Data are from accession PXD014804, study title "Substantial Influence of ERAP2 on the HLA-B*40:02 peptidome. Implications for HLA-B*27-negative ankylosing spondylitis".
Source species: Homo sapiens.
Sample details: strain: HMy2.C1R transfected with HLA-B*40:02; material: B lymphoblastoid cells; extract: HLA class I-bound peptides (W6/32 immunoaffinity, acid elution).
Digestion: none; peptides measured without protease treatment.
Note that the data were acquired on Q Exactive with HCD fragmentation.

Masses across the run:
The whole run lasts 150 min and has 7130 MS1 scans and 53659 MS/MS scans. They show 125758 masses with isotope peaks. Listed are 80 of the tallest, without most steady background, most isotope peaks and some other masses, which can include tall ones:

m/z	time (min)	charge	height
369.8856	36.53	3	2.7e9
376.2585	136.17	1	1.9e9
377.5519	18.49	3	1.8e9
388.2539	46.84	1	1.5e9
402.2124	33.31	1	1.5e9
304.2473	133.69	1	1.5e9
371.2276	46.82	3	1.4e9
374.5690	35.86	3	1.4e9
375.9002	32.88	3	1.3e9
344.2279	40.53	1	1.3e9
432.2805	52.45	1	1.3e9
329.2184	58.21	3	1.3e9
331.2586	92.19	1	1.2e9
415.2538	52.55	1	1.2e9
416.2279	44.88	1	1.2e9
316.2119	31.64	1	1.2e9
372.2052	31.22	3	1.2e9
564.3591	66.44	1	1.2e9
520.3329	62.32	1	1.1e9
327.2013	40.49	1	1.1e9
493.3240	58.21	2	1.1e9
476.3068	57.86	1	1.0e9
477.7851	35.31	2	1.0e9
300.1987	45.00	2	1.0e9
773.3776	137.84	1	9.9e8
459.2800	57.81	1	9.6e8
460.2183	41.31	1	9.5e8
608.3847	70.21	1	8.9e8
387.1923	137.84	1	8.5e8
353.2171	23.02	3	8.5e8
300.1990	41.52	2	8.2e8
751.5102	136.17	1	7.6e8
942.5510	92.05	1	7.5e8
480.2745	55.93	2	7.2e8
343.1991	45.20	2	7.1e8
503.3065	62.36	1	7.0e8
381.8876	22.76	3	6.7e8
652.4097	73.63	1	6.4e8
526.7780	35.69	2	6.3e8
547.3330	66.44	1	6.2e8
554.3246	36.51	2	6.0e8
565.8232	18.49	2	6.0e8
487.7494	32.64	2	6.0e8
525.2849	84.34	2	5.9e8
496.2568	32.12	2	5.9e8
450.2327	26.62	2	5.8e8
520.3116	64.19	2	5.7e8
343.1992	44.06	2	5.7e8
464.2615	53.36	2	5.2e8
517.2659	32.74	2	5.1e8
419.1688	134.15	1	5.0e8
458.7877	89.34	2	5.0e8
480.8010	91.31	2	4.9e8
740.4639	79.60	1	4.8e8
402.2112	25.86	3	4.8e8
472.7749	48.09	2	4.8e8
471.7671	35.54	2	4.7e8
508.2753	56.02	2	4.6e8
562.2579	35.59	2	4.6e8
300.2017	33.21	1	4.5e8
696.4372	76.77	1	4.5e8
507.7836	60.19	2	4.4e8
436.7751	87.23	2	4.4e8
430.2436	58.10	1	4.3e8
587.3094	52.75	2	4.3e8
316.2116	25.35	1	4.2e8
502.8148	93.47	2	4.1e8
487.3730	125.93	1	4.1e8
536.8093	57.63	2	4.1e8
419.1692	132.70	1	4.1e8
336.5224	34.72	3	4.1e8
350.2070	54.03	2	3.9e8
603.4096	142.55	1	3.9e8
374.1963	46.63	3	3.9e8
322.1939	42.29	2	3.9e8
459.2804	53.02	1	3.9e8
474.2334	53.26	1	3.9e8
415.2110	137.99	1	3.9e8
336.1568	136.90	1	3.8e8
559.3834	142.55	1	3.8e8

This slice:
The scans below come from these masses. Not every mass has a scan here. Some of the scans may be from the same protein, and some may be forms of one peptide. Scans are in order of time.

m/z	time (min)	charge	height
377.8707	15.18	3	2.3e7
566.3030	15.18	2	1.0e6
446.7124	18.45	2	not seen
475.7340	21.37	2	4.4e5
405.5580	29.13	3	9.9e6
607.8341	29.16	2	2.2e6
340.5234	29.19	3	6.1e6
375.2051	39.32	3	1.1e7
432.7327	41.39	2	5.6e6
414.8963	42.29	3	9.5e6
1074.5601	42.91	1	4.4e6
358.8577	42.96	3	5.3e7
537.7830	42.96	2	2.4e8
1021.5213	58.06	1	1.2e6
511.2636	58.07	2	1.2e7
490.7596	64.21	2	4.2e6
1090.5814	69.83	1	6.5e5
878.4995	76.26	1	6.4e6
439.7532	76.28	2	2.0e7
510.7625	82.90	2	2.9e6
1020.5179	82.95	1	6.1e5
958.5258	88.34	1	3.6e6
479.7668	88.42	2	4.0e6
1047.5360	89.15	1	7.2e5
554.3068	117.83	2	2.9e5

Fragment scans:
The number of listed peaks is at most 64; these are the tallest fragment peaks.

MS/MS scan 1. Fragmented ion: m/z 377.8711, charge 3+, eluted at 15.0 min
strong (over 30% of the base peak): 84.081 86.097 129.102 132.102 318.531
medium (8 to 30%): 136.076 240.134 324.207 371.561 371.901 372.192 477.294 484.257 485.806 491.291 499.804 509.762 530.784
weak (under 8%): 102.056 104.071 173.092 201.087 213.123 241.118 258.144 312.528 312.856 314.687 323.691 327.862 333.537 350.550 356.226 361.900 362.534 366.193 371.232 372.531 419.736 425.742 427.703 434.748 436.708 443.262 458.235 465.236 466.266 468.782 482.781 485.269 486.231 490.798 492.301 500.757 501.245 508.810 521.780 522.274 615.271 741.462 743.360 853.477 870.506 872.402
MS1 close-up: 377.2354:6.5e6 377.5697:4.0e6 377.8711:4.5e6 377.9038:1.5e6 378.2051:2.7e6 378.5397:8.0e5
Peak assignments: y1 = 132.10; y5²⁺ = 323.69; y7²⁺ = 466.27; y8²⁺ = 530.78; b2 = 201.09; b4 = 486.23; b5 = 615.27; b6 = 743.36; b6²⁺ = 372.19; b7 = 872.40; b7²⁺ = 436.71; b8²⁺ = 500.76; y3-H2O = 371.23; y5-H2O²⁺ = 314.69; y8-H2O²⁺ = 521.78; y8-NH3²⁺ = 522.27; b7-H2O²⁺ = 427.70; a2 = 173.09; a4 = 458.24; K-NH3 immonium = 84.08; L/I immonium = 86.10; E immonium = 102.06
Peptide: AEREEKEKL
Match confidence: 0.99
Close rivals: n/a
Source protein: Chromatin assembly factor 1 subunit A (CHAF1A, Q13111)

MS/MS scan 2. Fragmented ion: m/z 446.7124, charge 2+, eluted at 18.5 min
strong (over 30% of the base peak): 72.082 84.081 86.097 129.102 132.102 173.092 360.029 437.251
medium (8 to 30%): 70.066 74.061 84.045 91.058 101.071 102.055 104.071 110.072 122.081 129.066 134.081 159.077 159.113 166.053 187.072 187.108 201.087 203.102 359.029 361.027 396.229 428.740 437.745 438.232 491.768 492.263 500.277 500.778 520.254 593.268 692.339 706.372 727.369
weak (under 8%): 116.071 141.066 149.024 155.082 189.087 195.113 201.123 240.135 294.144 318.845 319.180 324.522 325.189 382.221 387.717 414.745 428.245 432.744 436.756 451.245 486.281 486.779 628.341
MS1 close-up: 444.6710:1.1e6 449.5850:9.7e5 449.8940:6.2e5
Peak assignments: y1 = 166.05; y5 = 593.27; y6 = 692.34; b2 = 201.09; b7 = 727.37; y2-CH4SO = 189.09; y6-CH4SO = 628.34; a2 = 173.09; P immonium = 70.07; V immonium = 72.08; E-H2O immonium = 84.05; E immonium = 102.06
Peptide: AEVRSPSM[Oxidation]
Match confidence: 0.90
Close rivals: n/a
Source protein: Kinetochore-associated protein 1 (KNTC1, P50748)

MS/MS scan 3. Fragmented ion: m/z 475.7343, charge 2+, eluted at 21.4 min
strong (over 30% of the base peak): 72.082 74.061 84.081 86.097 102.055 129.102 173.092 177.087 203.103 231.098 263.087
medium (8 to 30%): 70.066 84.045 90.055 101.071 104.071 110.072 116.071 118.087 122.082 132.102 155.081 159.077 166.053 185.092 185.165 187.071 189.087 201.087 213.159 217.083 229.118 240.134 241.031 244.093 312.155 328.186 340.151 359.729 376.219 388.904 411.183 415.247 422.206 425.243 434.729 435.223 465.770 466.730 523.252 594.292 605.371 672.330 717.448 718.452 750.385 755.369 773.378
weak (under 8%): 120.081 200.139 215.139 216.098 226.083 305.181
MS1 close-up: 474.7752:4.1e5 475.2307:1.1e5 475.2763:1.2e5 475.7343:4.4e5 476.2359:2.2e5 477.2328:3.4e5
Peak assignments: y1 = 90.06; y2 = 177.09; y3 = 305.18; y4 = 376.22; y5 = 523.25; y6 = 594.29; b2 = 244.09; y2-H2O = 159.08; b2-H2O = 226.08; b3-NH3 = 340.15; b4-NH3 = 411.18; b8-H2O²⁺ = 422.21; a1 = 101.07; a2 = 216.10; precursor-H2O²⁺ = 466.73; Q-NH3 immonium = 84.05; K-NH3 immonium = 84.08; L/I immonium = 86.10
Peptide: QDIAM[Oxidation]AKSA
Match confidence: 0.99
Close rivals: n/a
Source protein: Signal recognition particle receptor subunit beta (SRPRB, Q9Y5M8)

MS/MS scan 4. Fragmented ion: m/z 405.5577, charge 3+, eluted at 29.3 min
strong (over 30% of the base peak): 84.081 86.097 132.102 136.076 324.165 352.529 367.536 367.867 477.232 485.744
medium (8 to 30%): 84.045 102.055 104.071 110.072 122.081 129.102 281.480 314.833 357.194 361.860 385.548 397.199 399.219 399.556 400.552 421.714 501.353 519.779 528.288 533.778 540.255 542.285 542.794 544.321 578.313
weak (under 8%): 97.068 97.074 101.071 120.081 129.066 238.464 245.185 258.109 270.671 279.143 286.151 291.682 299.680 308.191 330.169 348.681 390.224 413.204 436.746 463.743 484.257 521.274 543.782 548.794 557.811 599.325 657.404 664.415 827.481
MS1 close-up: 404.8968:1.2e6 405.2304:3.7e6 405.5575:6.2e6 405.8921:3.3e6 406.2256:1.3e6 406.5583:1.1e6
Peak assignments: y1 = 132.10; y2 = 245.19; b2 = 286.15; b4²⁺ = 299.68; b5²⁺ = 357.19; b6²⁺ = 421.71; b7²⁺ = 485.74; b8²⁺ = 542.29; y8-NH3²⁺ = 521.27; b5-NH3²⁺ = 348.68; b6-NH3²⁺ = 413.20; b7-NH3²⁺ = 477.23; b8-NH3²⁺ = 533.78; precursor-H2O³⁺ = 399.56; E-H2O immonium = 84.05; L/I immonium = 86.10; Q immonium = 101.07; E immonium = 102.06
Peptide: RERRDEQIL
Match confidence: 0.99
Close rivals: n/a
Source protein: Chromatin assembly factor 1 subunit A (CHAF1A, Q13111)

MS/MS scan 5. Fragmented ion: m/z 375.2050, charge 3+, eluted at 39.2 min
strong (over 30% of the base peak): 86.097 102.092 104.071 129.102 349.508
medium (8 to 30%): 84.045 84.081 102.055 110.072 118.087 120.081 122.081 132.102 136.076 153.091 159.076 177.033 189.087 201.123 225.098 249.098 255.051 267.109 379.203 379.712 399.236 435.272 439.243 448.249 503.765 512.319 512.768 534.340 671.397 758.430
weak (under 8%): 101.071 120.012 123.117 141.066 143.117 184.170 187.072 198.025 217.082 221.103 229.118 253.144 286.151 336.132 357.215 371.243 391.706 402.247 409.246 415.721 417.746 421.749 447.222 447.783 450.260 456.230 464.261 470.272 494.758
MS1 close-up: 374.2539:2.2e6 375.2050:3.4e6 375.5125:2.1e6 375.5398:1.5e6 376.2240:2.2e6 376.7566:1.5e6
Peak assignments: y1 = 132.10; y3 = 435.27; y4 = 534.34; y5 = 671.40; y6 = 758.43; y7²⁺ = 448.25; y8²⁺ = 512.77; b2 = 229.12; y7-H2O²⁺ = 439.24; y8-H2O²⁺ = 503.77; a2 = 201.12; E-H2O immonium = 84.05; L/I immonium = 86.10; E immonium = 102.06; H immonium = 110.07; F immonium = 120.08
Peptide: VEHSHVRFL
Match confidence: 0.99
Close rivals: n/a
Source protein: Ras-related GTP-binding protein A (RRAGA, Q7L523) (or a close relative)

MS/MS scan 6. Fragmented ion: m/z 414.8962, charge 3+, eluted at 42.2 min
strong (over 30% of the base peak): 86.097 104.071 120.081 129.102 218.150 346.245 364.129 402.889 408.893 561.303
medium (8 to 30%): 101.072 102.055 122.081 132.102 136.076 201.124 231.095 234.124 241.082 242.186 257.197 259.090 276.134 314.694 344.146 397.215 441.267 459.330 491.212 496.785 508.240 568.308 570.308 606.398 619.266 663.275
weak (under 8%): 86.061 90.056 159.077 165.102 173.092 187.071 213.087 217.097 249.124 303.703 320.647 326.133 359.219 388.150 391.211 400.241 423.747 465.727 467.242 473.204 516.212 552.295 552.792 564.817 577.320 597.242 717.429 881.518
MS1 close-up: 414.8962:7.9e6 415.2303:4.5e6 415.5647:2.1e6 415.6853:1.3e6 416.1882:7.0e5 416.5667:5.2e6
Peak assignments: no ion series assigned
Peptide: none found

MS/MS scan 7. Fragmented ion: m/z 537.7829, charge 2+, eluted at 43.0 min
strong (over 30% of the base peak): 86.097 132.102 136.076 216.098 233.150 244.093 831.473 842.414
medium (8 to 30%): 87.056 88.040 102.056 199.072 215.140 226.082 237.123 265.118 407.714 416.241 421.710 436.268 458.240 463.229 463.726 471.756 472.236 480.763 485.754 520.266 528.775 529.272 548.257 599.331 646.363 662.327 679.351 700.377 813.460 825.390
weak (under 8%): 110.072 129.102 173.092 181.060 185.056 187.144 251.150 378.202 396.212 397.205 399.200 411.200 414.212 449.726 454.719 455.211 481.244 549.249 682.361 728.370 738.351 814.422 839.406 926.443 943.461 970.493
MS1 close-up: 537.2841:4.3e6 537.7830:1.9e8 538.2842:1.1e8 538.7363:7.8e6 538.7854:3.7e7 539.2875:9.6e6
Peak assignments: y1 = 132.10; y2 = 233.15; y3 = 396.21; y5 = 646.36; y7 = 831.47; y7²⁺ = 416.24; y8²⁺ = 480.76; b2 = 244.09; b6 = 679.35; b7 = 842.41; b7²⁺ = 421.71; b8 = 943.46; b8²⁺ = 472.24; y2-H2O = 215.14; y3-H2O = 378.20; y7-H2O = 813.46; y8-H2O²⁺ = 471.76; b2-H2O = 226.08; b4-H2O = 411.20; b5-H2O = 548.26; b6-NH3 = 662.33; b7-NH3 = 825.39; b8-NH3 = 926.44; b8-H2O²⁺ = 463.23; b8-NH3²⁺ = 463.73; a1 = 87.06; a2 = 216.10; a7 = 814.42; precursor-H2O²⁺ = 528.78; precursor-NH3²⁺ = 529.27; internal-YT-CO = 237.12; internal-HL = 251.15; internal-YT = 265.12; internal-HLY = 414.21; internal-GKHL = 436.27; L/I immonium = 86.10; E immonium = 102.06; H immonium = 110.07; Y immonium = 136.08
Peptide: NEGKHLYTL
Match confidence: 0.99
Close rivals: n/a
Source protein: Small ribosomal subunit protein RACK1 (RACK1, P63244)

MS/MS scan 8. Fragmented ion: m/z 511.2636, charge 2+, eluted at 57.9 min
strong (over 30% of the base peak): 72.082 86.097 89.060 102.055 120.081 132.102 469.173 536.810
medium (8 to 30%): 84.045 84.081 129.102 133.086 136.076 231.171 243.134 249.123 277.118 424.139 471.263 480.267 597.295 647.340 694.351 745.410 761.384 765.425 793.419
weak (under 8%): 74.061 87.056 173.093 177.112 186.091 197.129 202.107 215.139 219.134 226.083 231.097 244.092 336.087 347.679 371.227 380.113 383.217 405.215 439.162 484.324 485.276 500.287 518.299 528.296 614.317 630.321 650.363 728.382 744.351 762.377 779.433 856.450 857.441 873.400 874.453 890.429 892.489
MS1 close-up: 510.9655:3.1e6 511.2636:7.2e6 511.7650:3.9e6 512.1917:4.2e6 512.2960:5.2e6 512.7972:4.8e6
Peak assignments: y1 = 132.10; y6 = 745.41; y7 = 874.45; b2 = 277.12; b3 = 405.22; b4 = 518.30; b5 = 647.34; b6 = 761.38; b7 = 890.43; y2-H2O = 243.13; y6-NH3 = 728.38; y7-H2O = 856.45; b4-H2O = 500.29; b6-NH3 = 744.35; b7-NH3 = 873.40; a2 = 249.12; internal-EKI = 371.23; internal-KIEN = 485.28; E-H2O immonium = 84.05; K-NH3 immonium = 84.08; L/I immonium = 86.10; N immonium = 87.06; E immonium = 102.06; F immonium = 120.08
Peptide: FEKIENEL
Match confidence: 0.99
Close rivals: n/a
Source protein: V-type proton ATPase 116 kDa subunit a 1 (ATP6V0A1, Q93050)

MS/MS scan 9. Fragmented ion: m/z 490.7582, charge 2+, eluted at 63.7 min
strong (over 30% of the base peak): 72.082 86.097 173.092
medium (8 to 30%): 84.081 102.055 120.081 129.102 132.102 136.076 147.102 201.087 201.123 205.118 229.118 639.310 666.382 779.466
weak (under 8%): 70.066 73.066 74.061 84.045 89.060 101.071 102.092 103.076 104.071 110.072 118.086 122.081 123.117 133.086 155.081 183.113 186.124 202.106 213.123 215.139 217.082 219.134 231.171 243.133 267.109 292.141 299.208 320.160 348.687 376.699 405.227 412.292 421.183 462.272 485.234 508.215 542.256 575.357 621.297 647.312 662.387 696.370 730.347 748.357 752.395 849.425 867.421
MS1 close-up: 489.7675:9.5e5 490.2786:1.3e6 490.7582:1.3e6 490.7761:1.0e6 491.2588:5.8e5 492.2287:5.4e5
Peak assignments: y1 = 132.10; y2 = 219.13; y4 = 485.23; y5 = 542.26; y6 = 639.31; y6²⁺ = 320.16; y7 = 752.40; y7²⁺ = 376.70; y8 = 867.42; b2 = 229.12; y6-H2O = 621.30; a2 = 201.12; internal-PGH = 292.14; internal-LPGH = 405.23; internal-PGHE = 421.18; internal-PGHES = 508.22; P immonium = 70.07; E-H2O immonium = 84.05; L/I immonium = 86.10; E immonium = 102.06; H immonium = 110.07
Peptide: IDLPGHESL
Match confidence: 0.99
Close rivals: n/a
Source protein: Signal recognition particle receptor subunit beta (SRPRB, Q9Y5M8)

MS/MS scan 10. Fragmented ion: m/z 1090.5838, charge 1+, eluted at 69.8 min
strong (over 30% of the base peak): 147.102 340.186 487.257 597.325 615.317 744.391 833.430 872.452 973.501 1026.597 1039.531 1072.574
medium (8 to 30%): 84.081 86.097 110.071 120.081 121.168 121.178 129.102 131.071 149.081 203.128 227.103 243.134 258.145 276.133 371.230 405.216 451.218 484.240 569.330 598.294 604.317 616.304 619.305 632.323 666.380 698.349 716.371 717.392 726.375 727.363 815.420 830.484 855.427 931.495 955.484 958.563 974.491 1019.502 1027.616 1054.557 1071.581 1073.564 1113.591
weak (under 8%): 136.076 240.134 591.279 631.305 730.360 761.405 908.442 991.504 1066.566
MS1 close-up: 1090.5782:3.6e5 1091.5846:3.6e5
Peak assignments: b2 = 258.15; b4 = 484.24; b5 = 597.33; b6 = 744.39; b7 = 872.45; b8 = 973.50; b6-NH3 = 727.36; b7-NH3 = 855.43; b8-H2O = 955.48; a5 = 569.33; precursor-H2O = 1072.57; internal-PEL = 340.19; internal-PELF = 487.26; internal-PELFQ = 615.32; K-NH3 immonium = 84.08; L/I immonium = 86.10; F immonium = 120.08
Peptide: KEPELFQTV
Match confidence: 0.99
Close rivals: n/a
Source protein: EH domain-containing protein 1 (EHD1, Q9H4M9)

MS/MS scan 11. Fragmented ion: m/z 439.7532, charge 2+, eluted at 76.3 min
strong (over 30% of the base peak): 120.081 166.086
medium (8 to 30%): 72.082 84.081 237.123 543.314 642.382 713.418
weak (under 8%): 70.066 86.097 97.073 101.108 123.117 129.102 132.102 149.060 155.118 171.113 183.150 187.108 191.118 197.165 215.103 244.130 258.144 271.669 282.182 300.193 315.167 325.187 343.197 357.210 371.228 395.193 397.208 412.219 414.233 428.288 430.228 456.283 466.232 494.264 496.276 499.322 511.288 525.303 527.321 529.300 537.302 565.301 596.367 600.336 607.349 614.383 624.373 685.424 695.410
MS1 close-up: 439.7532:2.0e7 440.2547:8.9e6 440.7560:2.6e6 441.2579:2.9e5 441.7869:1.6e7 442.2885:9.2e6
Peak assignments: y1 = 166.09; y2 = 237.12; b2 = 244.13; b3 = 343.20; b4 = 456.28; b5 = 543.31; b6 = 642.38; b7 = 713.42; b7²⁺ = 357.21; b3-H2O = 325.19; b5-H2O = 525.30; b6-H2O = 624.37; b7-H2O = 695.41; a1 = 101.11; a4 = 428.29; a6 = 614.38; a7 = 685.42; internal-VA = 171.11; internal-SV = 187.11; internal-DV = 215.10; internal-SVA = 258.14; internal-VLS-H2O = 282.18; internal-VLS = 300.19; internal-LSVA = 371.23; V immonium = 72.08; K-NH3 immonium = 84.08; L/I immonium = 86.10; F immonium = 120.08
Peptide: KDVLSVAF
Match confidence: 0.99
Close rivals: n/a
Source protein: Small ribosomal subunit protein RACK1 (RACK1, P63244)

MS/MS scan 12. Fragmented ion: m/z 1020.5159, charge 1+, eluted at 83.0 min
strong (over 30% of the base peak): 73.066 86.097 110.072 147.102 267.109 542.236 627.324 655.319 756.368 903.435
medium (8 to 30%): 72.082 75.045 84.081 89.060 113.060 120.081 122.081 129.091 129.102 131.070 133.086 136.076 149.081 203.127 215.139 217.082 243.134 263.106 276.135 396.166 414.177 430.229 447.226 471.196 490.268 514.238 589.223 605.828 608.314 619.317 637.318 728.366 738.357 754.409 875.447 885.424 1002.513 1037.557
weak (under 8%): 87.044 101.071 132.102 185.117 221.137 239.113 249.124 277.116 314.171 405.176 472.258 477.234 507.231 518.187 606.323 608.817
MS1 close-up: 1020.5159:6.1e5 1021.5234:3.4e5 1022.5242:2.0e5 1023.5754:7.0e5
Peak assignments: y7 = 754.41; b2 = 267.11; b3 = 414.18; b4 = 471.20; b5 = 542.24; b6 = 655.32; b7 = 756.37; b8 = 903.44; b7-H2O = 738.36; b8-H2O = 885.42; a2 = 239.11; a5 = 514.24; a6 = 627.32; internal-IT = 215.14; internal-TF = 249.12; internal-FGA = 276.14; internal-EF = 277.12; internal-EFGA = 405.18; V immonium = 72.08; L/I immonium = 86.10; H immonium = 110.07; F immonium = 120.08
Peptide: HEFGAITFV
Match confidence: 0.99
Close rivals: n/a
Source protein: 5-aminolevulinate synthase, non-specific, mitochondrial (ALAS1, P13196)

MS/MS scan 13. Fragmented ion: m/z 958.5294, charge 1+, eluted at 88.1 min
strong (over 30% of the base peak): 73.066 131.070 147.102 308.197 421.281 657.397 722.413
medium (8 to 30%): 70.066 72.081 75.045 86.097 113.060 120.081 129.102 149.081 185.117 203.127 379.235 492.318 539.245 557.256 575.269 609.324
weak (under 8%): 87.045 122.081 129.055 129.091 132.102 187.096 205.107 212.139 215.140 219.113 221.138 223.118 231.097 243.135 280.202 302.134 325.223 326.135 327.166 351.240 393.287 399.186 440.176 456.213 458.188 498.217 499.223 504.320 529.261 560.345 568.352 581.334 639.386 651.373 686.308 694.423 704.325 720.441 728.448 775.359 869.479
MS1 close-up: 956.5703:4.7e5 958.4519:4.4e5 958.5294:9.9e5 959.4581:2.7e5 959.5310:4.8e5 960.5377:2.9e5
Peak assignments: y5 = 560.35; y6 = 657.40; y7 = 728.45; b2 = 231.10; b3 = 302.13; b4 = 399.19; b6 = 609.32; b7 = 722.41; b8 = 869.48; y2-H2O = 219.11; internal-PPI = 308.20; internal-APPI = 379.24; internal-PPII = 421.28; internal-PPIIF = 568.35; P immonium = 70.07; L/I immonium = 86.10; F immonium = 120.08
Peptide: TEAPPIIFA
Match confidence: 0.98
Close rivals: n/a
Source protein: Cytochrome c oxidase subunit 7A2-like, mitochondrial (COX7A2L, O14548)

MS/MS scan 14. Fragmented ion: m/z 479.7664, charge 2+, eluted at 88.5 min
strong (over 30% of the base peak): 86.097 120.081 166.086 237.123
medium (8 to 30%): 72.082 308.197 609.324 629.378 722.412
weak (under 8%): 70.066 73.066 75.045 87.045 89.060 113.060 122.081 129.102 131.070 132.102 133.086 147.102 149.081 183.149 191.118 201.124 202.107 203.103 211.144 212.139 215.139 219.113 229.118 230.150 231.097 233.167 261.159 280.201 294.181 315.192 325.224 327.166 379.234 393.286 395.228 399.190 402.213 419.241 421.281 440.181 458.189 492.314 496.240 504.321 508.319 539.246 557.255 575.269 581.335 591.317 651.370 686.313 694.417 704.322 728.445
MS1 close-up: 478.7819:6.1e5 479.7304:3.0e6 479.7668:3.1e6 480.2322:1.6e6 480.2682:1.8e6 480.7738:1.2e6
Same neutral mass as scan 13, in a different charge state and at about the same time. Recurring here: that scan's b2, b4, b6 and b7.
Peak assignments: y2 = 237.12; b2 = 231.10; b4 = 399.19; b5 = 496.24; b6 = 609.32; b7 = 722.41; y2-H2O = 219.11; b6-H2O = 591.32; a2 = 203.10; a7 = 694.42; internal-PI-CO = 183.15; internal-PI = 211.14; internal-IF-CO = 233.17; internal-IF = 261.16; internal-PPI = 308.20; internal-APPI = 379.23; internal-PPII = 421.28; P immonium = 70.07; L/I immonium = 86.10; F immonium = 120.08
Peptide: TEAPPIIFA
Match confidence: 0.99
Close rivals: n/a
Source protein: Cytochrome c oxidase subunit 7A2-like, mitochondrial (COX7A2L, O14548)

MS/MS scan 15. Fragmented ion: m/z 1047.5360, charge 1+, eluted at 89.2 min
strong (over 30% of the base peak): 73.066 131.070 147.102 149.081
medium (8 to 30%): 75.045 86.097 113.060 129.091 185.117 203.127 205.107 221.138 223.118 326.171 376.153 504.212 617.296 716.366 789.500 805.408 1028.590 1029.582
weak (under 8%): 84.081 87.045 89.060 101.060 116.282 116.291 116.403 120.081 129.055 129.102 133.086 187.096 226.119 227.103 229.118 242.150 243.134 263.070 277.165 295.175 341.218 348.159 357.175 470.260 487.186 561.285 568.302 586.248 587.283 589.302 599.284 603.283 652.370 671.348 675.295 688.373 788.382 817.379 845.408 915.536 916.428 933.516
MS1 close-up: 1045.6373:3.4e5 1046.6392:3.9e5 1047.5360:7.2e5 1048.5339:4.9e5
Peak assignments: b2 = 263.07; b3 = 376.15; b4 = 504.21; b5 = 617.30; b6 = 716.37; b7 = 845.41; b4-NH3 = 487.19; b5-H2O = 599.28; b6-CH4SO = 652.37; a3 = 348.16; a5 = 589.30; a6 = 688.37; L/I immonium = 86.10
Peptide: M[Oxidation]DIQLVEAL
Match confidence: 0.90
Close rivals: n/a

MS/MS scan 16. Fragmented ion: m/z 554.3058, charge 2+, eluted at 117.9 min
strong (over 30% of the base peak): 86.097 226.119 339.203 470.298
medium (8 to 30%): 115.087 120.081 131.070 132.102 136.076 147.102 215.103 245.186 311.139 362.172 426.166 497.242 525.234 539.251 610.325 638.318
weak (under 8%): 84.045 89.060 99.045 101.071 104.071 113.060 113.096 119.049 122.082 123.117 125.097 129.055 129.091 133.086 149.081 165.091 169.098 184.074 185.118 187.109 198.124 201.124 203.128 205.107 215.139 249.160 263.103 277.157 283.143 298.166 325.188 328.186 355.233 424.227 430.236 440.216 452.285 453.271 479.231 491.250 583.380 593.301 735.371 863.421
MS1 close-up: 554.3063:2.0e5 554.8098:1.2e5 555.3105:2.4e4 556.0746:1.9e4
Peak assignments: y1 = 132.10; y2 = 245.19; y4 = 470.30; y5 = 583.38; b2 = 215.10; b3 = 362.17; b4 = 525.23; b5 = 638.32; b6 = 735.37; b7 = 863.42; y3-H2O = 355.23; y4-H2O = 452.29; y4-NH3 = 453.27; a2 = 187.11; a4 = 497.24; a5 = 610.33; internal-PQ-CO = 198.12; internal-PQ = 226.12; internal-YL-CO = 249.16; internal-DF = 263.10; internal-YL = 277.16; internal-FY-CO = 283.14; internal-FY = 311.14; internal-LPQ = 339.20; internal-DFY = 426.17; internal-DFYL = 539.25; Q-NH3 immonium = 84.05; L/I immonium = 86.10; Q immonium = 101.07; F immonium = 120.08; Y immonium = 136.08
Peptide: VDFYLPQLL
Match confidence: 0.99
Close rivals: n/a
Source protein: Phosphatidylinositol 4-kinase beta (PI4KB, Q9UBF8)

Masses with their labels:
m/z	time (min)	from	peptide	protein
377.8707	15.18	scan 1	AEREEKEKL	CHAF1A
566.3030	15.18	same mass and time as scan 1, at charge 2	AEREEKEKL	CHAF1A
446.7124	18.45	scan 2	AEVRSPSM[Oxidation]	KNTC1
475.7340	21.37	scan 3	QDIAM[Oxidation]AKSA	SRPRB
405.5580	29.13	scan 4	RERRDEQIL	CHAF1A
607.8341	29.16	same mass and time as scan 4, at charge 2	RERRDEQIL	CHAF1A
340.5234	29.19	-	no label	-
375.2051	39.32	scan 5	VEHSHVRFL	RRAGA (or a close relative)
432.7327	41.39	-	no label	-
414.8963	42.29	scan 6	no label	-
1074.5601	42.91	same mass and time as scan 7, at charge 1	NEGKHLYTL	RACK1
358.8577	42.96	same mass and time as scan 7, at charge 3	NEGKHLYTL	RACK1
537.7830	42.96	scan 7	NEGKHLYTL	RACK1
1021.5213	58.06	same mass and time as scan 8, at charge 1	FEKIENEL	ATP6V0A1
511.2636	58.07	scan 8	FEKIENEL	ATP6V0A1
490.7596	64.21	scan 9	IDLPGHESL	SRPRB
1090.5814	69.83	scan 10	KEPELFQTV	EHD1
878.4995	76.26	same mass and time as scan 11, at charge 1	KDVLSVAF	RACK1
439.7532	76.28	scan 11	KDVLSVAF	RACK1
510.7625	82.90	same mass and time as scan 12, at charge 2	HEFGAITFV	ALAS1
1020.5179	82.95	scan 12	HEFGAITFV	ALAS1
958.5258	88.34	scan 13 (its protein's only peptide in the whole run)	TEAPPIIFA	COX7A2L (rests on one peptide)
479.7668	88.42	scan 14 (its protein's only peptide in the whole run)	TEAPPIIFA	COX7A2L (rests on one peptide)
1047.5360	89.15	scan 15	M[Oxidation]DIQLVEAL	-
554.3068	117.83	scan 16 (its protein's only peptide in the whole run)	VDFYLPQLL	PI4KB (rests on one peptide)

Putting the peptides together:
- Scans 1 and 4: 2 peptides of Chromatin assembly factor 1 subunit A (CHAF1A, Q13111). These scans cover residues 352-360 and 728-736 of its 956 residues.
- Scans 3 and 9: 2 peptides of Signal recognition particle receptor subunit beta (SRPRB, Q9Y5M8). These scans cover residues 116-124 and 182-190 of its 271 residues.
- Scans 7 and 11: 2 peptides of Small ribosomal subunit protein RACK1 (RACK1, P63244). These scans cover residues 106-113 and 222-230 of its 317 residues.